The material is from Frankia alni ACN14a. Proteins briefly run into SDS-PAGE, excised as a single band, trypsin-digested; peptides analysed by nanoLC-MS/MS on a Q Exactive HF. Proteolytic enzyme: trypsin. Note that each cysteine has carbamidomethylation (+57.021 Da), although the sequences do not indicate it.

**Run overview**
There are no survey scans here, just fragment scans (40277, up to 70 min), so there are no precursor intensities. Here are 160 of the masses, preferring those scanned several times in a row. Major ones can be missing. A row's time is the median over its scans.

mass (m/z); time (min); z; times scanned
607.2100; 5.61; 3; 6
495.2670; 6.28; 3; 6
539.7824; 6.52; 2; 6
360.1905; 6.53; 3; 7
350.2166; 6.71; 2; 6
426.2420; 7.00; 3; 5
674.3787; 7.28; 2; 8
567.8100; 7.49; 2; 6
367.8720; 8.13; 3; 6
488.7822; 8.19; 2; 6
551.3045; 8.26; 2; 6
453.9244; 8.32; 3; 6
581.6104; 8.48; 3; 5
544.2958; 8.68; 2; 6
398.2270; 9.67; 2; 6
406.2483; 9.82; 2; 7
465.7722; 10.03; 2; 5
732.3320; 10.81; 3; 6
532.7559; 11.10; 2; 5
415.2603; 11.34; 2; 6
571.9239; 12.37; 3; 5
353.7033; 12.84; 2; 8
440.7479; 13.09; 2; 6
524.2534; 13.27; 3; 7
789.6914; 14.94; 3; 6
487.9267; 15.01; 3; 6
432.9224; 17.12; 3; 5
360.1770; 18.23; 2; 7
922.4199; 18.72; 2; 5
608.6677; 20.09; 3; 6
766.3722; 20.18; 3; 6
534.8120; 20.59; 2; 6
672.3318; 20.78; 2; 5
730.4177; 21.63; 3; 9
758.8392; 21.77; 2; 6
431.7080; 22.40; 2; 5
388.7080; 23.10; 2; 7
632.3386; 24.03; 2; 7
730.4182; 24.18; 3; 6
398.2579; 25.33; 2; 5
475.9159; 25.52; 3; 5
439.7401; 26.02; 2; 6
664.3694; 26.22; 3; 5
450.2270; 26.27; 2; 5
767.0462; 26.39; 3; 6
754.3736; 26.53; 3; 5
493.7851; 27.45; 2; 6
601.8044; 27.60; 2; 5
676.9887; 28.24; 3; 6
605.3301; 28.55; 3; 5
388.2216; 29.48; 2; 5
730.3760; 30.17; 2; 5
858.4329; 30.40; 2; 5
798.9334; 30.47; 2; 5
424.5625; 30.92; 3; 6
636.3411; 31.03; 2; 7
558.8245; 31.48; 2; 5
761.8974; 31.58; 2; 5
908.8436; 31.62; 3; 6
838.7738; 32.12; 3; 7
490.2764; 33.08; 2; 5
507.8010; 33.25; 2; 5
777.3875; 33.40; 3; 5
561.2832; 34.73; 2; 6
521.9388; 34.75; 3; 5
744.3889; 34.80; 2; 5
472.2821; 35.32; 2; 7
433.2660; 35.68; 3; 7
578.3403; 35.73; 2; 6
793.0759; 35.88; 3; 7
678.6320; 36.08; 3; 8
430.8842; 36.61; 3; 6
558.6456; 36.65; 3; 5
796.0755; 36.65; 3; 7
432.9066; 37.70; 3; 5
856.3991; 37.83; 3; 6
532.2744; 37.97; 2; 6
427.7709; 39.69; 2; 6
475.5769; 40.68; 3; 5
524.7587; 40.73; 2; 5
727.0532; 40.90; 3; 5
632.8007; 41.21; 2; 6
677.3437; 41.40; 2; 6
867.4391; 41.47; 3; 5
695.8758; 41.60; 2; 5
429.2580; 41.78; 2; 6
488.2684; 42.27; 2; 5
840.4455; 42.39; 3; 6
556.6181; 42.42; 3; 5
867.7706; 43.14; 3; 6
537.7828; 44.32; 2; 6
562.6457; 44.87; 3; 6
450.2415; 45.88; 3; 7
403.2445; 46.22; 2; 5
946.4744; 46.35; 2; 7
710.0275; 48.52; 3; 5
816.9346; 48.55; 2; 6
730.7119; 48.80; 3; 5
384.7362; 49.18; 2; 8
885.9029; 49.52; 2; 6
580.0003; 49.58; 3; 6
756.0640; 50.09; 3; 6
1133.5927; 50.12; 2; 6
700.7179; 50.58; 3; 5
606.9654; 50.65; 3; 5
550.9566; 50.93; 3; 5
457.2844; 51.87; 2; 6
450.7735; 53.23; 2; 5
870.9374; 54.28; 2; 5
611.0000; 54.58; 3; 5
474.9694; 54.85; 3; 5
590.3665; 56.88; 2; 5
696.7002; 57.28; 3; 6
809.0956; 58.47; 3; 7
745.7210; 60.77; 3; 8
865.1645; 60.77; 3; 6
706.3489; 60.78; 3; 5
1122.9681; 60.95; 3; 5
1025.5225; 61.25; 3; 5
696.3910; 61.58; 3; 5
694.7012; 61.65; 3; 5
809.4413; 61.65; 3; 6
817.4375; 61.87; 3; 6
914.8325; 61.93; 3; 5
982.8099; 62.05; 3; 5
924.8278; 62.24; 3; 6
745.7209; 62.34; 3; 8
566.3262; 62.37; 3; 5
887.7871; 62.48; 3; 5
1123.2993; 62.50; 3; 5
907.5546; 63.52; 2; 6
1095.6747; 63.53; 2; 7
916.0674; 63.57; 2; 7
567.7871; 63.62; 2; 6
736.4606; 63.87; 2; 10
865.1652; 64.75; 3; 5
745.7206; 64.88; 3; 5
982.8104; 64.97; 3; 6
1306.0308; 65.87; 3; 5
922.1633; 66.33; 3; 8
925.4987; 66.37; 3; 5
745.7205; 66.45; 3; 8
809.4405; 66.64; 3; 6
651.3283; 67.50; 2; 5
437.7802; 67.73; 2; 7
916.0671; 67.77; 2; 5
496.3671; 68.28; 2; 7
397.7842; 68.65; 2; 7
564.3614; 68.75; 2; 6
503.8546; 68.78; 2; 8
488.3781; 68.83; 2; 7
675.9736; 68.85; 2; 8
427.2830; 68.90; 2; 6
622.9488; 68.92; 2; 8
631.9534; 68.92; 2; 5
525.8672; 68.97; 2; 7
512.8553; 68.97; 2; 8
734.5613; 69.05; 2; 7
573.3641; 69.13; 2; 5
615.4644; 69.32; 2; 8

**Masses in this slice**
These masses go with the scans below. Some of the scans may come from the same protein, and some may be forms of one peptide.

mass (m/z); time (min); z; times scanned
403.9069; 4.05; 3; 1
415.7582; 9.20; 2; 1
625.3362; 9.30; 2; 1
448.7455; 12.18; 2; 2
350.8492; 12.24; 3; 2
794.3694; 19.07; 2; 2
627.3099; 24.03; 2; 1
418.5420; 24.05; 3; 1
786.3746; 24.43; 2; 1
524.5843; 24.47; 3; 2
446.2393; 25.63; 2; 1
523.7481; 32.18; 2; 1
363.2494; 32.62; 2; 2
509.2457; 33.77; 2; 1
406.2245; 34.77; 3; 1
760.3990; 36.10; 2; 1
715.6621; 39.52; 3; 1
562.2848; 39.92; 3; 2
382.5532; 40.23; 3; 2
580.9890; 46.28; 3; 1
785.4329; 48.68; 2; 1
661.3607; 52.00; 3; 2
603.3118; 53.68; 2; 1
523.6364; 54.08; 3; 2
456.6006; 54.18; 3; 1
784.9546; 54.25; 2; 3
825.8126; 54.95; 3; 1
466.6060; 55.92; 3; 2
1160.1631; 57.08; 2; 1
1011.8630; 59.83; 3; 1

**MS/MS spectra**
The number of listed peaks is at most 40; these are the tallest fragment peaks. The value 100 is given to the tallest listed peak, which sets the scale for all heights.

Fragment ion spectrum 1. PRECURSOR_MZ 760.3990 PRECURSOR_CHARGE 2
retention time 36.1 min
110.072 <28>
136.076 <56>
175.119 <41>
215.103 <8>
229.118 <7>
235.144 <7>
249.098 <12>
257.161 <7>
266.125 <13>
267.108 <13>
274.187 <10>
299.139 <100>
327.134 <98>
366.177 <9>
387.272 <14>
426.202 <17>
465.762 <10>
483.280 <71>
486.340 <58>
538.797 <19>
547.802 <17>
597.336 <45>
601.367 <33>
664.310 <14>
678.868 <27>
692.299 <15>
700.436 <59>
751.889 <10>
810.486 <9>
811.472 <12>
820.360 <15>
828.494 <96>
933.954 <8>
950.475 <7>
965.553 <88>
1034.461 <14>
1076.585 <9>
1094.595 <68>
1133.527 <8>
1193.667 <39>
Best hit: YYVEHQVDVIVR
Confidence: firm
Lower-ranked matches: none close
Source protein: DNA gyrase subunit A (gyrA, Q0RUP1)
Annotation:
175.119  y(1)
274.187  y(2)
387.272  y(3)
486.340  y(4)
601.367  y(5)
700.436  y(6)
828.494  y(7)
965.553  y(8)
483.280  y(8) 2+
1094.595  y(9)
547.802  y(9) 2+
1193.667  y(10)
597.336  y(10) 2+
678.868  y(11) 2+
327.134  b(2)
426.202  b(3)
692.299  b(5)
820.360  b(6)
1034.461  b(8)
1133.527  b(9)
257.161  y(2)-NH3
810.486  y(7)-H2O
811.472  y(7)-NH3
1076.585  y(9)-H2O
538.797  y(9)-H2O 2+
299.139  a(2)
664.310  a(5)
751.889  parent-NH3 2+
215.103  int(VD)
229.118  int(VE)
249.098  int(EH-H2O)
266.125  int(HQ)
267.108  int(EH)
366.177  int(VEH)
110.072  Imm-H
136.076  Imm-Y

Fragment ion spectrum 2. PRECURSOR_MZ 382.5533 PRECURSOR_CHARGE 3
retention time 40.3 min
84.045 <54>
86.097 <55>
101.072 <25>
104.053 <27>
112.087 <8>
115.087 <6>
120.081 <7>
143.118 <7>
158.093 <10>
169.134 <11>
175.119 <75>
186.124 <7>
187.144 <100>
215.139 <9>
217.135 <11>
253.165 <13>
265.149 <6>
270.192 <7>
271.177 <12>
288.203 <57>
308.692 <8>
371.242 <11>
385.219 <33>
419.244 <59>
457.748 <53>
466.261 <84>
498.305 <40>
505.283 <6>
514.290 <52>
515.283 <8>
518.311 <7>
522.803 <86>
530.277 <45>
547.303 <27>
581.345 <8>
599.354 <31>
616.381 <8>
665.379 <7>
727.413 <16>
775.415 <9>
Best hit: TLRLDQMIR
Confidence: firm
Lower-ranked matches: none close
Source protein: DNA gyrase subunit A (gyrA, Q0RUP1)
Annotation:
175.119  y(1)
288.203  y(2)
419.244  y(3)
547.303  y(4)
775.415  y(6)
466.261  y(7) 2+
522.803  y(8) 2+
215.139  b(2)
371.242  b(3)
186.124  b(3) 2+
599.354  b(5)
727.413  b(6)
158.093  y(1)-NH3
270.192  y(2)-H2O
271.177  y(2)-NH3
530.277  y(4)-NH3
457.748  y(7)-NH3 2+
514.290  y(8)-NH3 2+
581.345  b(5)-H2O
187.144  a(2)
385.219  int(RLD)
498.305  int(LRLD)
84.045  Imm-Q-NH3
86.097  Imm-L/I
101.072  Imm-Q
104.053  Imm-M
112.087  Imm-R-NH3

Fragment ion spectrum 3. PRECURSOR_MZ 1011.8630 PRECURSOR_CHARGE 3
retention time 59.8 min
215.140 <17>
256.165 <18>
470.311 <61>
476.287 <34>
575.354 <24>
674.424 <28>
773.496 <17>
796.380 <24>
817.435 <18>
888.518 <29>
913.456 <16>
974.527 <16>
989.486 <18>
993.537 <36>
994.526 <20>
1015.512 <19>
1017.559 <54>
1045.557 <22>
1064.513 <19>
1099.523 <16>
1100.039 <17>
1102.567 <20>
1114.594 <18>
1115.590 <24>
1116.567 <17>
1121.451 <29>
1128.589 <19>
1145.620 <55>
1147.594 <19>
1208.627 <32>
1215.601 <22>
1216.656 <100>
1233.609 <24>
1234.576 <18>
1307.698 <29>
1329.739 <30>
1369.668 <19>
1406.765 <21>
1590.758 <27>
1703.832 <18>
Best hit: TRLVPFEGDMSIEDLIAQEDVVVTVTR isolated at M+1
Confidence: firm
Lower-ranked matches: none close
Source protein: DNA gyrase subunit A (gyrA, Q0RUP1)
Annotation:
476.287  y(4)
575.354  y(5)
674.424  y(6)
773.496  y(7)
888.518  y(8)
1017.559  y(9)
1145.620  y(10)
1216.656  y(11)
1329.739  y(12)
470.311  b(4)
1015.512  b(9)
1233.609  b(11)
1590.758  b(14)
1703.832  b(15)
1128.589  y(10)-NH3
1215.601  b(11)-H2O
1064.513  b(19)-NH3 2+

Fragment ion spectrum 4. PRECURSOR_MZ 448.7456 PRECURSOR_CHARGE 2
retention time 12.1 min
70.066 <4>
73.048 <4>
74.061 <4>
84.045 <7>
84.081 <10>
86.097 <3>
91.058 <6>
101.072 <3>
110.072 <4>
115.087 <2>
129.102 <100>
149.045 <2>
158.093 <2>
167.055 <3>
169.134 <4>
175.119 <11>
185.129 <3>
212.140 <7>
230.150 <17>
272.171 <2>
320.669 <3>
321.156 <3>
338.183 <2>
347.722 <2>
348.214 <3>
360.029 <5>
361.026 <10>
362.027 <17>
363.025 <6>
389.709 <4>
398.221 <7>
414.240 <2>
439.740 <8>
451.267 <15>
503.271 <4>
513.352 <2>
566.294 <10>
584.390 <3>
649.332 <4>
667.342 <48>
Best hit: TKTDLYR
Confidence: firm
Lower-ranked matches: none close
Source protein: DNA gyrase subunit A (gyrA, Q0RUP1)
Annotation:
175.119  y(1)
338.183  y(2)
451.267  y(3)
566.294  y(4)
667.342  y(5)
398.221  y(6) 2+
230.150  b(2)
158.093  y(1)-NH3
321.156  y(2)-NH3
649.332  y(5)-H2O
389.709  y(6)-NH3 2+
212.140  b(2)-H2O
74.061  a(1)
439.740  parent-H2O 2+
84.081  Imm-K-NH3
86.097  Imm-L/I

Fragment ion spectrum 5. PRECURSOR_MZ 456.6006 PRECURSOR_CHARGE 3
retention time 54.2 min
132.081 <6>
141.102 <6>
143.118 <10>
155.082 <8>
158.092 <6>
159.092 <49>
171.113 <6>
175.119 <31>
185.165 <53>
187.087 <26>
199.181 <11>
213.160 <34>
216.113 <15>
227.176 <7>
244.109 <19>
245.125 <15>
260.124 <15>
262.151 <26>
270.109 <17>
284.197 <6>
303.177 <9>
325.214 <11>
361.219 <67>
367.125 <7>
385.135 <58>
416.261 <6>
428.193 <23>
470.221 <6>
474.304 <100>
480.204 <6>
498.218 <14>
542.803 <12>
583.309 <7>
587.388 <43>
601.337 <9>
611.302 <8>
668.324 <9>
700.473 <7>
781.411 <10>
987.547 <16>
Best hit: LVAPGDDLLLVSR
Confidence: firm
Lower-ranked matches: none close
Source protein: DNA gyrase subunit A (gyrA, Q0RUP1)
Annotation:
175.119  y(1)
262.151  y(2)
361.219  y(3)
474.304  y(4)
587.388  y(5)
700.473  y(6)
987.547  y(9)
542.803  y(10) 2+
213.160  b(2)
284.197  b(3)
668.324  b(7)
781.411  b(8)
158.092  y(1)-NH3
245.125  y(2)-NH3
185.165  a(2)
143.118  int(VA-CO)
155.082  int(PG)
171.113  int(VA)
199.181  int(LL-CO)
227.176  int(LL)
270.109  int(PGD)
385.135  int(PGDD)
498.218  int(PGDDL)
611.302  int(PGDDLL)

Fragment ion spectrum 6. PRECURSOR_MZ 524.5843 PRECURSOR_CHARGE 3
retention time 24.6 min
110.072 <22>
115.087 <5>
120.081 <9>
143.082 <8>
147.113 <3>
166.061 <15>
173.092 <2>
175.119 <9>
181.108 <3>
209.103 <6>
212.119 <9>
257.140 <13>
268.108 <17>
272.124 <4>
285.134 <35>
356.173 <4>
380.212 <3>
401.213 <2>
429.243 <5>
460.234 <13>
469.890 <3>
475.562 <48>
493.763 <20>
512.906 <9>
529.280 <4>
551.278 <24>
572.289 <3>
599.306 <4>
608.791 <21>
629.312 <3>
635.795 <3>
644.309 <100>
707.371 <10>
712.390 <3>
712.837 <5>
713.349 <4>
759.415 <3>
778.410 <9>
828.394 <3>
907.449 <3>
Best hit: FHADDEQLRPMGR
Confidence: firm
Lower-ranked matches: none close
Source protein: DNA gyrase subunit A (gyrA, Q0RUP1)
Annotation:
175.119  y(1)
460.234  y(4)
429.243  y(7) 2+
493.763  y(8) 2+
551.278  y(9) 2+
608.791  y(10) 2+
644.309  y(11) 2+
712.837  y(12) 2+
475.562  y(12) 3+
285.134  b(2)
356.173  b(3)
599.306  y(5)-NH3
712.390  y(6)-NH3
635.795  y(11)-NH3 2+
257.140  a(2)
181.108  int(HA-CO)
209.103  int(HA)
110.072  Imm-H
120.081  Imm-F

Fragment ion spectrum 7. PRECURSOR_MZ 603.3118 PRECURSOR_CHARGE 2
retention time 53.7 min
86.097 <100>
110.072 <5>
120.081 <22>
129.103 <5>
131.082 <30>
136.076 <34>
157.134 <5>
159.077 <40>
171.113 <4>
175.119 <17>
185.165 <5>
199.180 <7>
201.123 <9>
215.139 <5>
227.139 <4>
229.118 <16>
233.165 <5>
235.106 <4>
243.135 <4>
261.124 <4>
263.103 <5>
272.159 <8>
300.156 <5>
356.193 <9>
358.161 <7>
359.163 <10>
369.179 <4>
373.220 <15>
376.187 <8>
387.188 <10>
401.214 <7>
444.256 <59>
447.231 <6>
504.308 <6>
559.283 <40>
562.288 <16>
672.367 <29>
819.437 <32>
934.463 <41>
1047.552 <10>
Best hit: SALDFLDAPTR
Confidence: firm
Lower-ranked matches: none close
Source protein: Anion-transporting ATPase (FRAAL6549, Q0RBL2)
Annotation:
175.119  y(1)
373.220  y(3)
444.256  y(4)
559.283  y(5)
672.367  y(6)
819.437  y(7)
934.463  y(8)
1047.552  y(9)
159.077  b(2)
272.159  b(3)
387.188  b(4)
356.193  y(3)-NH3
401.214  y(7)-H2O 2+
369.179  b(4)-H2O
131.082  a(2)
201.123  int(LD-CO)
229.118  int(LD)
235.106  int(DF-CO)
263.103  int(DF)
300.156  int(ALD)
376.187  int(LDF)
86.097  Imm-L/I
120.081  Imm-F

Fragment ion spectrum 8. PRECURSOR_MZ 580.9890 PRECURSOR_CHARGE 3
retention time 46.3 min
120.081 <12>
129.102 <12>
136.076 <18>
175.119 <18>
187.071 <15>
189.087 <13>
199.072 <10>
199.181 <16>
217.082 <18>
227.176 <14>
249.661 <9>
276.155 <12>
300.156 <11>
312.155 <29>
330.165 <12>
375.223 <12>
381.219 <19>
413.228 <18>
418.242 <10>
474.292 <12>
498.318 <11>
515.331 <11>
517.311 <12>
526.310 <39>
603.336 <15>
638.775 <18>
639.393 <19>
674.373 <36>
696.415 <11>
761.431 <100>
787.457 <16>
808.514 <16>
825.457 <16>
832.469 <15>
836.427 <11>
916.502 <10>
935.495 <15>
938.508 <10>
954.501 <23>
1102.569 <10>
Best hit: QRQIIGEELAEVVEK
Confidence: firm
Lower-ranked matches: none close
Source protein: DNA gyrase subunit A (gyrA, Q0RUP1)
Annotation:
276.155  y(2)
375.223  y(3)
474.292  y(4)
603.336  y(5)
674.373  y(6)
787.457  y(7)
916.502  y(8)
1102.569  y(10)
413.228  b(3)
526.310  b(4)
639.393  b(5)
696.415  b(6)
825.457  b(7)
954.501  b(8)
129.102  y(1)-H2O
498.318  a(4)
300.156  int(IGE)

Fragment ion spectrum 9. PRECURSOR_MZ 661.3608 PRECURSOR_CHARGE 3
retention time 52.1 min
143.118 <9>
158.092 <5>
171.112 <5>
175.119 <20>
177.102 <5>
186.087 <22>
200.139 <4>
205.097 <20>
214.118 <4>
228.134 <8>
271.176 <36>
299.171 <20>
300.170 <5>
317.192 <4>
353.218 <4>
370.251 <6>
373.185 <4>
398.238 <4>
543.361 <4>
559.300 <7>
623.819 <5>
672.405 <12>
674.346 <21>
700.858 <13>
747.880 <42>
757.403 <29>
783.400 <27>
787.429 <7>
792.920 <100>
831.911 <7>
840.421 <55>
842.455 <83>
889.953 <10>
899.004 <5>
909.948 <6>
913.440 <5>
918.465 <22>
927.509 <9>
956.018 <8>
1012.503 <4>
Best hit: AGGLVAINLRDDDELIAAR
Confidence: firm
Lower-ranked matches: none close
Source protein: DNA gyrase subunit A (gyrA, Q0RUP1)
Annotation:
175.119  y(1)
317.192  y(3)
543.361  y(5)
672.405  y(6)
787.429  y(7)
700.858  y(12) 2+
757.403  y(13) 2+
792.920  y(14) 2+
842.455  y(15) 2+
899.004  y(16) 2+
927.509  y(17) 2+
956.018  y(18) 2+
186.087  b(3)
299.171  b(4)
398.238  b(5)
300.170  y(3)-NH3
158.092  a(3)
271.176  a(4)
143.118  int(GL-CO)
171.112  int(GL)
200.139  int(IN-CO)
228.134  int(IN)

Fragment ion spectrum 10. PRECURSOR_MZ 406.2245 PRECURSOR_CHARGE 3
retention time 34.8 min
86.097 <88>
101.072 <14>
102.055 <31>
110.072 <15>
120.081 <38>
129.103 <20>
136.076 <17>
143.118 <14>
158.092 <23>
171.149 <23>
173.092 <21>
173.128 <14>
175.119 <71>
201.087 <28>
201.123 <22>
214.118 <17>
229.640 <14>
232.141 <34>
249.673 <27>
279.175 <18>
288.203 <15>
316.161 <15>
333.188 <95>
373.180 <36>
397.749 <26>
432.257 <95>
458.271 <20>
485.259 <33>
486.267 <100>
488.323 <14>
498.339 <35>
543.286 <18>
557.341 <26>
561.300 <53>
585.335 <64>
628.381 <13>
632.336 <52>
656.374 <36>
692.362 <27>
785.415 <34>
Best hit: TRDLVAEVTGR
Confidence: firm
Lower-ranked matches: none close
Source protein: Secreted deacetylase (FRAAL1746, Q0RPY0)
Annotation:
175.119  y(1)
232.141  y(2)
333.188  y(3)
432.257  y(4)
561.300  y(5)
632.336  y(6)
373.180  b(3)
486.267  b(4)
585.335  b(5)
656.374  b(6)
785.415  b(7)
158.092  y(1)-NH3
316.161  y(3)-NH3
543.286  y(5)-H2O
458.271  a(4)
557.341  a(5)
628.381  a(6)
173.092  int(AE-CO)
173.128  int(VT-CO)
201.087  int(AE)
201.123  int(VT)
86.097  Imm-L/I
102.055  Imm-E

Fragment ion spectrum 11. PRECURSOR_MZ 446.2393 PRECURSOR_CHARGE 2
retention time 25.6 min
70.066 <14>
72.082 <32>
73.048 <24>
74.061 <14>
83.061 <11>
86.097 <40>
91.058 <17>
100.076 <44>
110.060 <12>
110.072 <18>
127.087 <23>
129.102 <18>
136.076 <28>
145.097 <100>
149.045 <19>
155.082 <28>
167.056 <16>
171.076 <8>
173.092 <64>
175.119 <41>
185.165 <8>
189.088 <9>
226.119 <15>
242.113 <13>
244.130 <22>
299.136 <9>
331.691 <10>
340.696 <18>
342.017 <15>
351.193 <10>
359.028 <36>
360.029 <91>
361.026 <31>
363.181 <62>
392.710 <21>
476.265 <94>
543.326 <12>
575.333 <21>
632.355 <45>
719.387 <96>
Best hit: ATSGVIGMR
Confidence: firm
Lower-ranked matches: none close
Source protein: DNA gyrase subunit A (gyrA, Q0RUP1)
Annotation:
175.119  y(1)
363.181  y(3)
476.265  y(4)
575.333  y(5)
632.355  y(6)
719.387  y(7)
173.092  b(2)
351.193  y(7)-H2O 2+
155.082  b(2)-H2O
242.113  b(3)-H2O
299.136  b(4)-H2O
145.097  a(2)
171.076  int(TS-H2O)
189.088  int(TS)
226.119  int(SGV-H2O)
244.130  int(SGV)
72.082  Imm-V
74.061  Imm-T
86.097  Imm-L/I

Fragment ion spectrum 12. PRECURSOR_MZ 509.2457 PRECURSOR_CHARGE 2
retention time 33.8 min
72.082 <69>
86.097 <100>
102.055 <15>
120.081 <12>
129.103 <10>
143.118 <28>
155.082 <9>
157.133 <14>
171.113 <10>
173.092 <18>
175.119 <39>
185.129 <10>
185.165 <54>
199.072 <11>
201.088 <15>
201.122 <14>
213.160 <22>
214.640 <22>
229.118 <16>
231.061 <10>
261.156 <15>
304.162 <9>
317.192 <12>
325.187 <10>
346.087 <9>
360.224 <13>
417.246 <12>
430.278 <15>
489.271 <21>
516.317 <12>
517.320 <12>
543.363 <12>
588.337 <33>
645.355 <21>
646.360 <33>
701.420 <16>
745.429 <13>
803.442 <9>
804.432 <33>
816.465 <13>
Against scan 9, this peptide measures about 964.58 Da lighter. The peaks in common include scan 9's y(1), y(3) and y(5).
Best hit: DDDELIAAR
Confidence: firm
Lower-ranked matches: none close
Source protein: DNA gyrase subunit A (gyrA, Q0RUP1)
Annotation:
175.119  y(1)
317.192  y(3)
430.278  y(4)
543.363  y(5)
231.061  b(2)
346.087  b(3)
86.097  Imm-L/I
102.055  Imm-E
Likely interfering peptide: ESVIVEVGGK (2+), giving y(3) 261.156, y(4) 360.224, y(6) 588.337, y(7) 701.420

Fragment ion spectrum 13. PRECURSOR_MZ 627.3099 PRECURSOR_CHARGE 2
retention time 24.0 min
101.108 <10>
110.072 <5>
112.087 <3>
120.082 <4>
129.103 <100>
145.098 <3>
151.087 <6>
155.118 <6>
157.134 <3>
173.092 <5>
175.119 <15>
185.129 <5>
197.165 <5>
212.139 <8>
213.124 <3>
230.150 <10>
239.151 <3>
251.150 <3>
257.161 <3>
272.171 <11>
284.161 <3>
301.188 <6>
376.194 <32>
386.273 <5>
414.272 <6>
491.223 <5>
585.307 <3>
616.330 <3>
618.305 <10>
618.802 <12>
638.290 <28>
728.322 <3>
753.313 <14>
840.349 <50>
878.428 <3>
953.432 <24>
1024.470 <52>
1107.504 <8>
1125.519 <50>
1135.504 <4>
Best hit: KTALSDFDSNR
Confidence: firm
Lower-ranked matches: none close
Source protein: DNA gyrase subunit A (gyrA, Q0RUP1)
Annotation:
175.119  y(1)
376.194  y(3)
491.223  y(4)
638.290  y(5)
753.313  y(6)
840.349  y(7)
953.432  y(8)
1024.470  y(9)
1125.519  y(10)
230.150  b(2)
301.188  b(3)
414.272  b(4)
616.330  b(6)
878.428  b(8)
1107.504  y(10)-H2O
212.139  b(2)-H2O
213.124  b(2)-NH3
284.161  b(3)-NH3
101.108  a(1)
618.305  parent-H2O 2+
618.802  parent-NH3 2+
145.098  int(TA-CO)
157.134  int(AL-CO)
173.092  int(TA)
185.129  int(AL)
112.087  Imm-R-NH3
120.082  Imm-F

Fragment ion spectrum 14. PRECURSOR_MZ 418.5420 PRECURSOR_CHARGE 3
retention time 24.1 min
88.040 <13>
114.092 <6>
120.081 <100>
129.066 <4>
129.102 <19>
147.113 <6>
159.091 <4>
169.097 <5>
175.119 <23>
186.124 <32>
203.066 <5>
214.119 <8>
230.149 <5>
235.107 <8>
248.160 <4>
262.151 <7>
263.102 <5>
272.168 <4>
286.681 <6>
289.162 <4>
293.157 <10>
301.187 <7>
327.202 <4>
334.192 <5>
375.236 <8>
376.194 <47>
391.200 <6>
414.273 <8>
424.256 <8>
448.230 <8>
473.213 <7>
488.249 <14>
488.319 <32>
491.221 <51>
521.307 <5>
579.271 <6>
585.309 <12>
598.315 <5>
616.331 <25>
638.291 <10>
Same neutral mass as scan 13, at another charge and at about the same time. Recurring here: scan 13's b(2), b(3), b(4), b(6), y(1), y(3), y(4) and y(5).
Best hit: KTALSDFDSNR
Confidence: firm
Lower-ranked matches: none close
Source protein: DNA gyrase subunit A (gyrA, Q0RUP1)
Annotation:
175.119  y(1)
289.162  y(2)
376.194  y(3)
491.221  y(4)
638.291  y(5)
230.149  b(2)
301.187  b(3)
414.273  b(4)
616.331  b(6)
473.213  y(4)-H2O
598.315  b(6)-H2O
203.066  int(SD)
235.107  int(DF-CO)
263.102  int(DF)
88.040  Imm-D
120.081  Imm-F

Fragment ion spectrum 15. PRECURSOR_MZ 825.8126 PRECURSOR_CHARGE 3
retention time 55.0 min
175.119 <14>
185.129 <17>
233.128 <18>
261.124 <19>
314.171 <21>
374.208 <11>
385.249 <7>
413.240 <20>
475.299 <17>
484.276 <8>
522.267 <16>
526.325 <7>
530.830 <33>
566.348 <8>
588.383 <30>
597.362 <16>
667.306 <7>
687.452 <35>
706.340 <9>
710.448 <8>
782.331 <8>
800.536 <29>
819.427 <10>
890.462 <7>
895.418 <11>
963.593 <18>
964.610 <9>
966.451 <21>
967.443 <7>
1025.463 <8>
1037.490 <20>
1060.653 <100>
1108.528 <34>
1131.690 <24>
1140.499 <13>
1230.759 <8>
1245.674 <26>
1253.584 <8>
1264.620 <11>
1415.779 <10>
Best hit: IAEVIALKDYEVAPYLVLATKR
Confidence: firm
Lower-ranked matches: none close
Source protein: DNA gyrase subunit A (gyrA, Q0RUP1)
Annotation:
175.119  y(1)
475.299  y(4)
588.383  y(5)
687.452  y(6)
800.536  y(7)
963.593  y(8)
1060.653  y(9)
530.830  y(9) 2+
1131.690  y(10)
566.348  y(10) 2+
1230.759  y(11)
185.129  b(2)
314.171  b(3)
413.240  b(4)
526.325  b(5)
597.362  b(6)
710.448  b(7)
1245.674  b(11)
1415.779  b(13)
233.128  int(PY-CO)
261.124  int(PY)
374.208  int(PYL)
Likely interfering peptide: AVSEGVAAALDEFESR (2+), giving y(5) 667.306, y(6) 782.331, y(7) 895.418, y(8) 966.451, y(9) 1037.490, y(10) 1108.528, y(12) 1264.620

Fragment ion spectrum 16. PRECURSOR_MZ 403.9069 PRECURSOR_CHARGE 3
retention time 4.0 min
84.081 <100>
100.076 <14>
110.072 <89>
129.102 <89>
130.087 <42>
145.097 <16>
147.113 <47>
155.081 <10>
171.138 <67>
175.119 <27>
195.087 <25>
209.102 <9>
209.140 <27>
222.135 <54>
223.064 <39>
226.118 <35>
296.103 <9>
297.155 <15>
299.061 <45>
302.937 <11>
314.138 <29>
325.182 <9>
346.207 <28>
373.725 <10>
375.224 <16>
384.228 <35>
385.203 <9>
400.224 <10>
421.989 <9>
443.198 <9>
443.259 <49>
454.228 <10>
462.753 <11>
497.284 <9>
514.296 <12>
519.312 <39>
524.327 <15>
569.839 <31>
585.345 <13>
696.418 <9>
Best hit: ATARPAKAPGAAK
Confidence: firm
Lower-ranked matches: none close
Source protein: Anion-transporting ATPase (FRAAL6549, Q0RBL2)
Annotation:
147.113  y(1)
145.097  y(3) 2+
346.207  y(4)
443.259  y(5)
222.135  y(5) 2+
514.296  y(6)
519.312  y(11) 2+
569.839  y(12) 2+
400.224  b(4)
497.284  b(5)
696.418  b(7)
384.228  b(8) 2+
129.102  y(1)-H2O
130.087  y(1)-NH3
155.081  b(2)-H2O
226.118  b(3)-H2O
375.224  b(8)-H2O 2+
297.155  int(APGA)
84.081  Imm-K-NH3

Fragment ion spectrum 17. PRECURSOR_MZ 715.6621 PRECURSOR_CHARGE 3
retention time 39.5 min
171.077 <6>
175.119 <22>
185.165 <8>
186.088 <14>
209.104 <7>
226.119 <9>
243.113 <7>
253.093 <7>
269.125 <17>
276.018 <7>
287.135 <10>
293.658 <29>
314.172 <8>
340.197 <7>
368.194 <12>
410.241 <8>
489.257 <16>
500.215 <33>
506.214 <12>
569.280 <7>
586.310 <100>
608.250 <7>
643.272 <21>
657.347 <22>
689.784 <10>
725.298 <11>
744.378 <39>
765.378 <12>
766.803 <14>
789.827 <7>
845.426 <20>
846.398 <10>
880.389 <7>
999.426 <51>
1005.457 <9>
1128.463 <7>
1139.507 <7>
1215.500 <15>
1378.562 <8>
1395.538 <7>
Best hit: GGATVLLHDCDCTSAPGAWR isolated at M+1
Confidence: firm
Lower-ranked matches: none close
Source protein: Secreted deacetylase (FRAAL1746, Q0RPY0)
Annotation:
175.119  y(1)
489.257  y(4)
586.310  y(5)
293.658  y(5) 2+
657.347  y(6)
744.378  y(7)
845.426  y(8)
1005.457  y(9)
1395.538  y(12)
766.803  y(13) 2+
186.088  b(3)
287.135  b(4)
1139.507  b(11)
569.280  y(5)-NH3
269.125  b(4)-H2O
368.194  b(5)-H2O
226.119  int(APG)
253.093  int(HD)

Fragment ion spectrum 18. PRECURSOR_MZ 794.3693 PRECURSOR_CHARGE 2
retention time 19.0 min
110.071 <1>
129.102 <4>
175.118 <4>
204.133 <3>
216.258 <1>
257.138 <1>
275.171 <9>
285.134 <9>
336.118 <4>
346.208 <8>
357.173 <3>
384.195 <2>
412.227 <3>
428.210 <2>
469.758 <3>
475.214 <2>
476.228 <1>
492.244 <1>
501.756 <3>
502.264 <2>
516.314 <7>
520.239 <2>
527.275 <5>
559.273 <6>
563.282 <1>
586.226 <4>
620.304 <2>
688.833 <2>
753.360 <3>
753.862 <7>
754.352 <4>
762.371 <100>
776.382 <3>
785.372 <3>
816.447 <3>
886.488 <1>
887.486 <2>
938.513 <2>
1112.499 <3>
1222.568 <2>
Compared with scan 6, this peptide measures about 15.99 Da heavier. The peaks in common include scan 6's b(2) and y(1). Shifted by that mass, divided by the ion's charge: scan 6's y(4) to 476.228, y(8) 2+ to 501.756, y(9) 2+ to 559.273.
Best hit: FHADDEQLRPM(ox)GR
Confidence: good
Lower-ranked matches: none close
Source protein: DNA gyrase subunit A (gyrA, Q0RUP1)
Annotation:
175.118  y(1)
476.228  y(4)
501.756  y(8) 2+
559.273  y(9) 2+
285.134  b(2)
586.226  b(5)
1112.499  b(9)
412.227  y(4)-CH4SO
938.513  y(8)-CH4SO
469.758  y(8)-CH4SO 2+
527.275  y(9)-CH4SO 2+
257.138  a(2)
762.371  parent-CH4SO 2+
785.372  parent-H2O 2+
110.071  Imm-H

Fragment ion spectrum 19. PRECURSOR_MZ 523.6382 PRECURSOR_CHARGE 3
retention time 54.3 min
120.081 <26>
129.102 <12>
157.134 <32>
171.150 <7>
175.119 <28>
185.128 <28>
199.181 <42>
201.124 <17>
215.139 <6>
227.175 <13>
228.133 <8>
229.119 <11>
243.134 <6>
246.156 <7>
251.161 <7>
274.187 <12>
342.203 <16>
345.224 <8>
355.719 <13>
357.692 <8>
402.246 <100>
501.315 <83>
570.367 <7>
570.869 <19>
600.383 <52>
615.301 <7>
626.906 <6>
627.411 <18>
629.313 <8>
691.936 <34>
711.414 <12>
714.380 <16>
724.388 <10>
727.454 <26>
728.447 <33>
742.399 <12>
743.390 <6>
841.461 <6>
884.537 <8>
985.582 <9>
Best hit: LIDLETGVQVVGVAR
Confidence: firm
Lower-ranked matches: none close
Source protein: DNA gyrase subunit A (gyrA, Q0RUP1)
Annotation:
175.119  y(1)
246.156  y(2)
345.224  y(3)
402.246  y(4)
501.315  y(5)
251.161  y(5) 2+
600.383  y(6)
728.447  y(7)
884.537  y(9)
985.582  y(10)
227.175  b(2)
342.203  b(3)
742.399  b(7)
841.461  b(8)
711.414  y(7)-NH3
724.388  b(7)-H2O
199.181  a(2)
201.124  int(ID-CO)
215.139  int(LE-CO)
228.133  int(VQ)
229.119  int(ID)
243.134  int(LE)

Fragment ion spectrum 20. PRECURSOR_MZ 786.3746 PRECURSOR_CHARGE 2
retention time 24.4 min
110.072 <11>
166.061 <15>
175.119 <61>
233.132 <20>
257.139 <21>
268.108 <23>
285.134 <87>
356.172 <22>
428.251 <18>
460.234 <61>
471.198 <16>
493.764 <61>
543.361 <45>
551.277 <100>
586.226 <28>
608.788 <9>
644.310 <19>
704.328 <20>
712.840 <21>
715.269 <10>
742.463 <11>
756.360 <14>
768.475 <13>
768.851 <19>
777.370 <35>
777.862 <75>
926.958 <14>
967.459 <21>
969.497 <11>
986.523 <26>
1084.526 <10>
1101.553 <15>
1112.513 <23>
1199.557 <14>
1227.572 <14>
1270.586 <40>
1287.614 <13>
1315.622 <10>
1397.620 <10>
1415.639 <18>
The same neutral mass as scan 6, at another charge and at about the same time. The peaks in common include scan 6's b(3), y(1), y(4), y(8) 2+, y(9) 2+, y(10) 2+, y(11) 2+ and y(12) 2+.
Best hit: FHADDEQLRPMGR
Confidence: firm
Lower-ranked matches: none close
Source protein: DNA gyrase subunit A (gyrA, Q0RUP1)
Annotation:
175.119  y(1)
460.234  y(4)
986.523  y(8)
493.764  y(8) 2+
1101.553  y(9)
551.277  y(9) 2+
608.788  y(10) 2+
1287.614  y(11)
644.310  y(11) 2+
712.840  y(12) 2+
285.134  b(2)
356.172  b(3)
471.198  b(4)
586.226  b(5)
715.269  b(6)
1112.513  b(9)
1397.620  b(12)
969.497  y(8)-NH3
1084.526  y(9)-NH3
1199.557  y(10)-NH3
1270.586  y(11)-NH3
704.328  y(12)-NH3 2+
257.139  a(2)
777.370  parent-H2O 2+
777.862  parent-NH3 2+
110.072  Imm-H

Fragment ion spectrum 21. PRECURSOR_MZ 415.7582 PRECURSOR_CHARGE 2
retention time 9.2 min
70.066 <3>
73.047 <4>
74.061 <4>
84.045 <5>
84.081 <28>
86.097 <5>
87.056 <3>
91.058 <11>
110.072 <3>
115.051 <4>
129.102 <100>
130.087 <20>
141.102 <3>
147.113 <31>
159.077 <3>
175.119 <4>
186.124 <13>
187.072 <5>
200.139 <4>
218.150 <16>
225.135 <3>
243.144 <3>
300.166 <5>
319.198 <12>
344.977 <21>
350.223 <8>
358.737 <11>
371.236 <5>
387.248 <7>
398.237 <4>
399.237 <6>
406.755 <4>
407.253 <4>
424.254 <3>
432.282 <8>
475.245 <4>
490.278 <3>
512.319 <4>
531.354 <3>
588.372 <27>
Best hit: GGKGVLTAK
Confidence: firm
Lower-ranked matches: none close
Source protein: DNA gyrase subunit A (gyrA, Q0RUP1)
Annotation:
147.113  y(1)
218.150  y(2)
319.198  y(3)
432.282  y(4)
531.354  y(5)
588.372  y(6)
358.737  y(7) 2+
387.248  y(8) 2+
115.051  b(2)
243.144  b(3)
300.166  b(4)
399.237  b(5)
512.319  b(6)
129.102  y(1)-H2O
130.087  y(1)-NH3
200.139  y(2)-H2O
350.223  y(7)-NH3 2+
225.135  b(3)-H2O
87.056  a(2)
406.755  parent-H2O 2+
186.124  int(GK)
74.061  Imm-T
84.081  Imm-K-NH3
86.097  Imm-L/I

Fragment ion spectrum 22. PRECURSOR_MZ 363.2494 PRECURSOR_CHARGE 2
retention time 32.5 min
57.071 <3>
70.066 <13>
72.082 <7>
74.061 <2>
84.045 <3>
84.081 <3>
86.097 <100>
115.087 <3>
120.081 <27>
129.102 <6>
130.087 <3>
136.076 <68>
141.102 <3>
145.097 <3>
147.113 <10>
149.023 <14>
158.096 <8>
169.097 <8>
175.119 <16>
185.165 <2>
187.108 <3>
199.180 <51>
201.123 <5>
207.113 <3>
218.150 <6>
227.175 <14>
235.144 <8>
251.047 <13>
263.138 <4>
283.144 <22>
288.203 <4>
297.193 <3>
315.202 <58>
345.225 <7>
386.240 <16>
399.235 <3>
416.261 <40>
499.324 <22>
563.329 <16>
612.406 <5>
Best hit: LLLAPAK
Confidence: firm
Lower-ranked matches: none close
Source protein: Anion-transporting ATPase (FRAAL6549, Q0RBL2)
Annotation:
147.113  y(1)
218.150  y(2)
315.202  y(3)
386.240  y(4)
499.324  y(5)
612.406  y(6)
227.175  b(2)
129.102  y(1)-H2O
130.087  y(1)-NH3
201.123  y(2)-NH3
297.193  y(3)-H2O
199.180  a(2)
141.102  int(AP-CO)
169.097  int(AP)
70.066  Imm-P
84.081  Imm-K-NH3
86.097  Imm-L/I

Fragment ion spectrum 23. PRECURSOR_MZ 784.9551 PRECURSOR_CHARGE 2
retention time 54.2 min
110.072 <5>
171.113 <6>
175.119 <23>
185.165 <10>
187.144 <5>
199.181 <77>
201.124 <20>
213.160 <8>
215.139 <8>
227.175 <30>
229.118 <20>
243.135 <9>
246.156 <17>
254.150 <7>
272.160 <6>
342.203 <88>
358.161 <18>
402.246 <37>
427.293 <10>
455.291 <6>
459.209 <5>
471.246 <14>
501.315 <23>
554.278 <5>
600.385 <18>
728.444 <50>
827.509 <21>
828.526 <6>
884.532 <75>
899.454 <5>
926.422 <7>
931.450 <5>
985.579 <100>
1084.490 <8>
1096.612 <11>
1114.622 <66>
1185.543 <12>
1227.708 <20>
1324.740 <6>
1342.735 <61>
The same neutral mass as scan 19, in a different charge state and at about the same time. Shared peaks include scan 19's y(1), y(2), y(4), y(5), y(6), y(7), y(9) and y(10).
Best hit: LIDLETGVQVVGVAR
Confidence: firm
Lower-ranked matches: none close
Source protein: DNA gyrase subunit A (gyrA, Q0RUP1)
Annotation:
175.119  y(1)
246.156  y(2)
402.246  y(4)
501.315  y(5)
600.385  y(6)
728.444  y(7)
827.509  y(8)
884.532  y(9)
985.579  y(10)
1114.622  y(11)
1227.708  y(12)
1342.735  y(13)
227.175  b(2)
342.203  b(3)
455.291  b(4)
1096.612  y(11)-H2O
199.181  a(2)
427.293  a(4)
171.113  int(VA)
201.124  int(ID-CO)
215.139  int(LE-CO)
229.118  int(ID)
243.135  int(LE)
358.161  int(DLE)
459.209  int(DLET)
471.246  int(IDLE)

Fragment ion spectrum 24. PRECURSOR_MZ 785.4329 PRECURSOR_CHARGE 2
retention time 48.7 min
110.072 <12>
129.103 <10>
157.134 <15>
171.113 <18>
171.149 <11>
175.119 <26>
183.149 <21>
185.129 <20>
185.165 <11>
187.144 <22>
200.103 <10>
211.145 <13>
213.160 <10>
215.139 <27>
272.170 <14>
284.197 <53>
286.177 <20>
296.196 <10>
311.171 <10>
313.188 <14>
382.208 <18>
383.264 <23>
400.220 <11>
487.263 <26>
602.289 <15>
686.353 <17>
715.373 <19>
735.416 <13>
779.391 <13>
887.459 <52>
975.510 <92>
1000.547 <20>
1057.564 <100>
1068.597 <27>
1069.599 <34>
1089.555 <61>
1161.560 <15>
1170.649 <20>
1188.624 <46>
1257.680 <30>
Best hit: LAQSLGLTALDNTPR
Confidence: firm
Lower-ranked matches: none close
Source protein: Anion-transporting ATPase (FRAAL6549, Q0RBL2)
Annotation:
175.119  y(1)
272.170  y(2)
487.263  y(4)
602.289  y(5)
715.373  y(6)
887.459  y(8)
1000.547  y(9)
1057.564  y(10)
1170.649  y(11)
1257.680  y(12)
185.129  b(2)
313.188  b(3)
400.220  b(4)
382.208  b(4)-H2O
157.134  a(2)
284.197  int(LGL)
286.177  int(LTA)

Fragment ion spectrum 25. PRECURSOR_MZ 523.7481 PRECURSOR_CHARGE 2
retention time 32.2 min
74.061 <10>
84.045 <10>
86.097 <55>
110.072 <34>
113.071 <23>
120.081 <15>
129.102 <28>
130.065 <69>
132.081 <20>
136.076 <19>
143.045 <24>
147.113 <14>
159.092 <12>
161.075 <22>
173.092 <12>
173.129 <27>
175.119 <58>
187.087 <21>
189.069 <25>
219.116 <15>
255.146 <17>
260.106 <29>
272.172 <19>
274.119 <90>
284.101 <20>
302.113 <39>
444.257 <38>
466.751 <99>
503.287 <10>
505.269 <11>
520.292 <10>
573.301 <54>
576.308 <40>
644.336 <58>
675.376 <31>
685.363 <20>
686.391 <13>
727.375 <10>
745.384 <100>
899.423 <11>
Best hit: DWTAEATPR
Confidence: firm
Lower-ranked matches: none close
Source protein: Secreted deacetylase (FRAAL1746, Q0RPY0)
Annotation:
175.119  y(1)
272.172  y(2)
444.257  y(4)
573.301  y(5)
644.336  y(6)
745.384  y(7)
302.113  b(2)
255.146  y(2)-NH3
727.375  y(7)-H2O
284.101  b(2)-H2O
274.119  a(2)
173.092  int(TA)
74.061  Imm-T
84.045  Imm-E-H2O
159.092  Imm-W

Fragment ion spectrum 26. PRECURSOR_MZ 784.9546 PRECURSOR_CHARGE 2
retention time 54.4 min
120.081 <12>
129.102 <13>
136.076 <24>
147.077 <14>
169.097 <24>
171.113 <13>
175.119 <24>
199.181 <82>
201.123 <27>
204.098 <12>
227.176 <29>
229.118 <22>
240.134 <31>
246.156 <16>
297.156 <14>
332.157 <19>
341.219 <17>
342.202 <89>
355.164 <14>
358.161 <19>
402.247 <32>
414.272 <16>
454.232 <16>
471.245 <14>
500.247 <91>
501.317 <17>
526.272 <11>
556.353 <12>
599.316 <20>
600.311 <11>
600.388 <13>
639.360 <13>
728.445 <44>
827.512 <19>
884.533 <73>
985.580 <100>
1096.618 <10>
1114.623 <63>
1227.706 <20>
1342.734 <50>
Same precursor as scan 23 and at about the same time. The peaks in common include scan 23's y(6), y(7), y(8), y(9), y(10), y(11), y(12) and y(13).
Best hit: LIDLETGVQVVGVAR
Confidence: firm
Lower-ranked matches: none close
Source protein: DNA gyrase subunit A (gyrA, Q0RUP1)
Annotation:
175.119  y(1)
246.156  y(2)
402.247  y(4)
501.317  y(5)
600.388  y(6)
728.445  y(7)
827.512  y(8)
884.533  y(9)
985.580  y(10)
1114.623  y(11)
1227.706  y(12)
1342.734  y(13)
227.176  b(2)
342.202  b(3)
1096.618  y(11)-H2O
199.181  a(2)
171.113  int(VA)
229.118  int(ID)
358.161  int(DLE)
471.245  int(IDLE)
Likely interfering peptide: VTEPDAAVALVPAAGGGA (2+), giving y(2) 147.077, b(2) 201.123, y(3) 204.098, y(5) 332.157, y(7) 500.247, y(8) 599.316

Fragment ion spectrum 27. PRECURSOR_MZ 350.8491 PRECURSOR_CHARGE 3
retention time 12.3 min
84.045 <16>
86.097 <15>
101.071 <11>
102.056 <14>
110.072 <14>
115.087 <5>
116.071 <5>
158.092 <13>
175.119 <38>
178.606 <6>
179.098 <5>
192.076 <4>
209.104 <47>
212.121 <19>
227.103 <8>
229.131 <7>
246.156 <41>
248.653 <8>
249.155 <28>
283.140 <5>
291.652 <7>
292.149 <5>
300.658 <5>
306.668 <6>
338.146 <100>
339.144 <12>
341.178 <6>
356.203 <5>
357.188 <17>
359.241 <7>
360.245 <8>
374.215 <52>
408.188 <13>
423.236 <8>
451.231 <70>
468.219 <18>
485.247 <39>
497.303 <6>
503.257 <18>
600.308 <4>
Best hit: AHELPEQAR
Confidence: firm
Lower-ranked matches: none close
Source protein: DNA gyrase subunit A (gyrA, Q0RUP1)
Annotation:
175.119  y(1)
246.156  y(2)
374.215  y(3)
503.257  y(4)
600.308  y(5)
300.658  y(5) 2+
209.104  b(2)
338.146  b(3)
451.231  b(4)
158.092  y(1)-NH3
229.131  y(2)-NH3
356.203  y(3)-H2O
357.188  y(3)-NH3
179.098  y(3)-NH3 2+
485.247  y(4)-H2O
291.652  y(5)-H2O 2+
292.149  y(5)-NH3 2+
423.236  a(4)
227.103  int(PE)
84.045  Imm-E-H2O
86.097  Imm-L/I
101.071  Imm-Q
102.056  Imm-E
110.072  Imm-H

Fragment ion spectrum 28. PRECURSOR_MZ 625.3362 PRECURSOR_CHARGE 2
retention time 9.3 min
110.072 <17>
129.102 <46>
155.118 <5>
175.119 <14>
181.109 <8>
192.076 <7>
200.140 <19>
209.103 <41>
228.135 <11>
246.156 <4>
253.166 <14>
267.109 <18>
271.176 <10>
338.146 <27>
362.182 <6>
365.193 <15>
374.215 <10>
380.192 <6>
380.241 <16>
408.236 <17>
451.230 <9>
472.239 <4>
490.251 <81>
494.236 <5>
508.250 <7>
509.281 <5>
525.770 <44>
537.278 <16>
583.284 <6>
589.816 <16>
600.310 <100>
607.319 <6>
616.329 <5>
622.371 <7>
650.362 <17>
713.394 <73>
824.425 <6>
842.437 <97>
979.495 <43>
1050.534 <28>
Relative to scan 27, the neutral mass is about 199.13 Da heavier. Shared peaks include that scan's y(1), y(2), y(3) and y(5). Shifted by that mass: scan 27's b(2) to 408.236 (b(4) here), b(3) to 537.278 (b(5) here), b(4) to 650.362 (b(6) here).
Best hit: AKAHELPEQAR
Confidence: firm
Lower-ranked matches: none close
Source protein: DNA gyrase subunit A (gyrA, Q0RUP1)
Annotation:
175.119  y(1)
246.156  y(2)
374.215  y(3)
600.310  y(5)
713.394  y(6)
842.437  y(7)
979.495  y(8)
490.251  y(8) 2+
1050.534  y(9)
525.770  y(9) 2+
589.816  y(10) 2+
200.140  b(2)
271.176  b(3)
408.236  b(4)
537.278  b(5)
650.362  b(6)
583.284  y(5)-NH3
824.425  y(7)-H2O
253.166  b(3)-H2O
380.241  a(4)
509.281  a(5)
622.371  a(6)
616.329  parent-H2O 2+
181.109  int(AH-CO)
209.103  int(AH)
267.109  int(HE)
338.146  int(AHE)
362.182  int(HEL-H2O)
380.192  int(HEL)
451.230  int(AHEL)
110.072  Imm-H

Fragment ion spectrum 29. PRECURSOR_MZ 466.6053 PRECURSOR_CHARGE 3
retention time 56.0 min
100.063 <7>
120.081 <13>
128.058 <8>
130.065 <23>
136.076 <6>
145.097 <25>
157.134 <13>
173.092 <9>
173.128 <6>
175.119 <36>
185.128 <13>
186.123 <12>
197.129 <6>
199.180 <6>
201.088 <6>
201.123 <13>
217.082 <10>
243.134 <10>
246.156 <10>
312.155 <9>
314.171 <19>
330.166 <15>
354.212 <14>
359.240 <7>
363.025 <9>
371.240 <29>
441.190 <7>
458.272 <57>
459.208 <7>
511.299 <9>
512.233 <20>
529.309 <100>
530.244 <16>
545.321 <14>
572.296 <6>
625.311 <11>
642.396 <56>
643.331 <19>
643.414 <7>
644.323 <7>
Best hit: ISELEAILASPVR
Confidence: firm
Lower-ranked matches: none close
Source protein: DNA gyrase subunit A (gyrA, Q0RUP1)
Annotation:
175.119  y(1)
371.240  y(3)
186.123  y(3) 2+
458.272  y(4)
529.309  y(5)
642.396  y(6)
201.123  b(2)
330.166  b(3)
572.296  b(5)
643.331  b(6)
354.212  y(3)-NH3
511.299  y(5)-H2O
312.155  b(3)-H2O
173.128  a(2)
157.134  int(AI-CO)
173.092  int(EA-CO)
185.128  int(AI)
197.129  int(PV)
201.088  int(EA)
217.082  int(SE)
243.134  int(EL)
314.171  int(LEA)
459.208  int(SELE)

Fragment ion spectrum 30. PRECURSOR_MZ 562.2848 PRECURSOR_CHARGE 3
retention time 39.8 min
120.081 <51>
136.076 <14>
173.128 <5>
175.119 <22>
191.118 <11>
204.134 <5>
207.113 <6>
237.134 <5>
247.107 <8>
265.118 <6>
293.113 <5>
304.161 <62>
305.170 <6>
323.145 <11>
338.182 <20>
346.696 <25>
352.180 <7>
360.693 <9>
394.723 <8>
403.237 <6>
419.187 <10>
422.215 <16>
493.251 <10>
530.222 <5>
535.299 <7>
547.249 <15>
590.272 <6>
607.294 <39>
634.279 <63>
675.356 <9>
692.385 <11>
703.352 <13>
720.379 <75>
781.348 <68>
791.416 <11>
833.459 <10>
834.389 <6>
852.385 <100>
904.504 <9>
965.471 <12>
Best hit: GQHVANILAFSQDER
Confidence: firm
Lower-ranked matches: none close
Source protein: DNA gyrase subunit A (gyrA, Q0RUP1)
Annotation:
175.119  y(1)
304.161  y(2)
419.187  y(3)
547.249  y(4)
634.279  y(5)
781.348  y(6)
852.385  y(7)
965.471  y(8)
323.145  b(3)
422.215  b(4)
493.251  b(5)
607.294  b(6)
720.379  b(7)
360.693  b(7) 2+
833.459  b(8)
904.504  b(9)
530.222  y(4)-NH3
265.118  y(4)-H2O 2+
590.272  b(6)-NH3
703.352  b(7)-NH3
352.180  b(7)-NH3 2+
692.385  a(7)
237.134  int(HV)
120.081  Imm-F

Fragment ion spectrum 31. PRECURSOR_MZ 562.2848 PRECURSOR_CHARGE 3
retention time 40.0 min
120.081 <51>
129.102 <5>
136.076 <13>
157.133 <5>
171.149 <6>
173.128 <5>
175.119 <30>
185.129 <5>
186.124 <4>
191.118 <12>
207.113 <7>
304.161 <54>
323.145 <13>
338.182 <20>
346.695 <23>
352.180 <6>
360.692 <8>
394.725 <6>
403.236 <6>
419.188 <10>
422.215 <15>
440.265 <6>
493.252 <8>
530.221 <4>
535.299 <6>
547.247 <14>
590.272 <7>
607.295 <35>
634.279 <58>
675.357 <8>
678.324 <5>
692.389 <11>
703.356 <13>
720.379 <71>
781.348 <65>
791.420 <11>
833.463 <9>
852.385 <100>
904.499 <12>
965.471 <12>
Same precursor as scan 30 and at about the same time. Shared peaks include scan 30's y(1), y(2), y(3), y(4), y(5), y(6), y(7) and y(8).
Best hit: GQHVANILAFSQDER
Confidence: firm
Lower-ranked matches: none close
Source protein: DNA gyrase subunit A (gyrA, Q0RUP1)
Annotation:
175.119  y(1)
304.161  y(2)
419.188  y(3)
547.247  y(4)
634.279  y(5)
781.348  y(6)
852.385  y(7)
965.471  y(8)
323.145  b(3)
422.215  b(4)
493.252  b(5)
607.295  b(6)
720.379  b(7)
360.692  b(7) 2+
833.463  b(8)
904.499  b(9)
530.221  y(4)-NH3
590.272  b(6)-NH3
703.356  b(7)-NH3
352.180  b(7)-NH3 2+
157.133  int(LA-CO)
185.129  int(LA)
120.081  Imm-F

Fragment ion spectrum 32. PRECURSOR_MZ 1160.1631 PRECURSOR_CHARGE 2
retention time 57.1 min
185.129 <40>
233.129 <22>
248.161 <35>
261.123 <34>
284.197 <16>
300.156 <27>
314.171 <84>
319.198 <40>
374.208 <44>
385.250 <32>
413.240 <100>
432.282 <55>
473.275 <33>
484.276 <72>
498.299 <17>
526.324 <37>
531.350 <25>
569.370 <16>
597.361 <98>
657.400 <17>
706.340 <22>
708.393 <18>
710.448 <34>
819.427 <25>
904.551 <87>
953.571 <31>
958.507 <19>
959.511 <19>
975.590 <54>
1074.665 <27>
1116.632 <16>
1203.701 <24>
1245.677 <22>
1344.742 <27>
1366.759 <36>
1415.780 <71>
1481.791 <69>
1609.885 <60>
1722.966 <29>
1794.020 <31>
Relative to scan 15, this peptide measures about 156.10 Da lighter. Shared peaks include scan 15's b(2), b(3), b(4), b(5), b(6), b(7), b(11) and b(13). Moved by the same mass: that scan's y(4) to 319.198 (y(3) here), y(5) to 432.282 (y(4) here), y(6) to 531.350 (y(5) here), y(9) to 904.551 (y(8) here), y(10) to 975.590 (y(9) here).
Best hit: IAEVIALKDYEVAPYLVLATK
Confidence: firm
Lower-ranked matches: none close
Source protein: DNA gyrase subunit A (gyrA, Q0RUP1)
Annotation:
248.161  y(2)
319.198  y(3)
432.282  y(4)
531.350  y(5)
904.551  y(8)
975.590  y(9)
1074.665  y(10)
1203.701  y(11)
1366.759  y(12)
1481.791  y(13)
1609.885  y(14)
1722.966  y(15)
1794.020  y(16)
185.129  b(2)
314.171  b(3)
413.240  b(4)
526.324  b(5)
597.361  b(6)
710.448  b(7)
953.571  b(9)
1116.632  b(10)
1245.677  b(11)
1344.742  b(12)
1415.780  b(13)
708.393  b(13) 2+
569.370  a(6)
233.129  int(PY-CO)
261.123  int(PY)
284.197  int(VIA)
300.156  int(AEV)
374.208  int(PYL)
473.275  int(PYLV)
657.400  int(PYLVLA)

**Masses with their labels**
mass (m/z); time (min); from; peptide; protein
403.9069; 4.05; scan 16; ATARPAKAPGAAK; Anion-transporting ATPase (Q0RBL2)
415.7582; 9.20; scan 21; GGKGVLTAK; gyrA
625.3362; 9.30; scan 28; AKAHELPEQAR; gyrA
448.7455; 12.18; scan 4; TKTDLYR; gyrA
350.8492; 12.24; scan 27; AHELPEQAR; gyrA
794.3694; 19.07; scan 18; FHADDEQLRPM(ox)GR; gyrA
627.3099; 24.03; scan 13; KTALSDFDSNR; gyrA
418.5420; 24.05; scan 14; KTALSDFDSNR; gyrA
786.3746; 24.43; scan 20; FHADDEQLRPMGR; gyrA
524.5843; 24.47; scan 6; FHADDEQLRPMGR; gyrA
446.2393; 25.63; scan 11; ATSGVIGMR; gyrA
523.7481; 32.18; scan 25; DWTAEATPR; Secreted deacetylase (Q0RPY0)
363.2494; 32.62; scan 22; LLLAPAK; Anion-transporting ATPase (Q0RBL2)
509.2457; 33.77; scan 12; DDDELIAAR; gyrA
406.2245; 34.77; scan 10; TRDLVAEVTGR; Secreted deacetylase (Q0RPY0)
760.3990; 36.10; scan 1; YYVEHQVDVIVR; gyrA
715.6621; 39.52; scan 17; GGATVLLHDCDCTSAPGAWR isolated at M+1; Secreted deacetylase (Q0RPY0)
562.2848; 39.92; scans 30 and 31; GQHVANILAFSQDER; gyrA
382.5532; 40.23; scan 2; TLRLDQMIR; gyrA
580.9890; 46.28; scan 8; QRQIIGEELAEVVEK; gyrA
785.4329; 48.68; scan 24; LAQSLGLTALDNTPR; Anion-transporting ATPase (Q0RBL2)
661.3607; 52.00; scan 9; AGGLVAINLRDDDELIAAR; gyrA
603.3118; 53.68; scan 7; SALDFLDAPTR; Anion-transporting ATPase (Q0RBL2)
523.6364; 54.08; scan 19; LIDLETGVQVVGVAR; gyrA
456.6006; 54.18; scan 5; LVAPGDDLLLVSR; gyrA
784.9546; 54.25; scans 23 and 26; LIDLETGVQVVGVAR; gyrA
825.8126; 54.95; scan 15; IAEVIALKDYEVAPYLVLATKR; gyrA
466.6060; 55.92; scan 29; ISELEAILASPVR; gyrA
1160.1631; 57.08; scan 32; IAEVIALKDYEVAPYLVLATK; gyrA
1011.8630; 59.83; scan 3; TRLVPFEGDMSIEDLIAQEDVVVTVTR isolated at M+1; gyrA

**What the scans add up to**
- Scans 1, 2, 3, 4, 5, 6, 8, 9, 11, 12, 13, 14, 15, 18, 19, 20, 21, 23, 26, 27, 28, 29, 30, 31 and 32: 19 peptides of DNA gyrase subunit A (gyrA, Q0RUP1). These scans cover residues 352-372, 459-486, 493-519, 526-532, 576-586, 590-626, 631-673, 680-701, 745-753 and 802-816 of its 834 residues.
- Scans 7, 16, 22 and 24: 4 peptides of Anion-transporting ATPase (FRAAL6549, Q0RBL2). These scans cover residues 24-36, 154-168, 254-264 and 276-282 of its 478 residues.
- Scans 10, 17 and 25: 3 peptides of Secreted deacetylase (FRAAL1746, Q0RPY0). These scans cover residues 117-127, 163-171 and 183-202 of its 233 residues.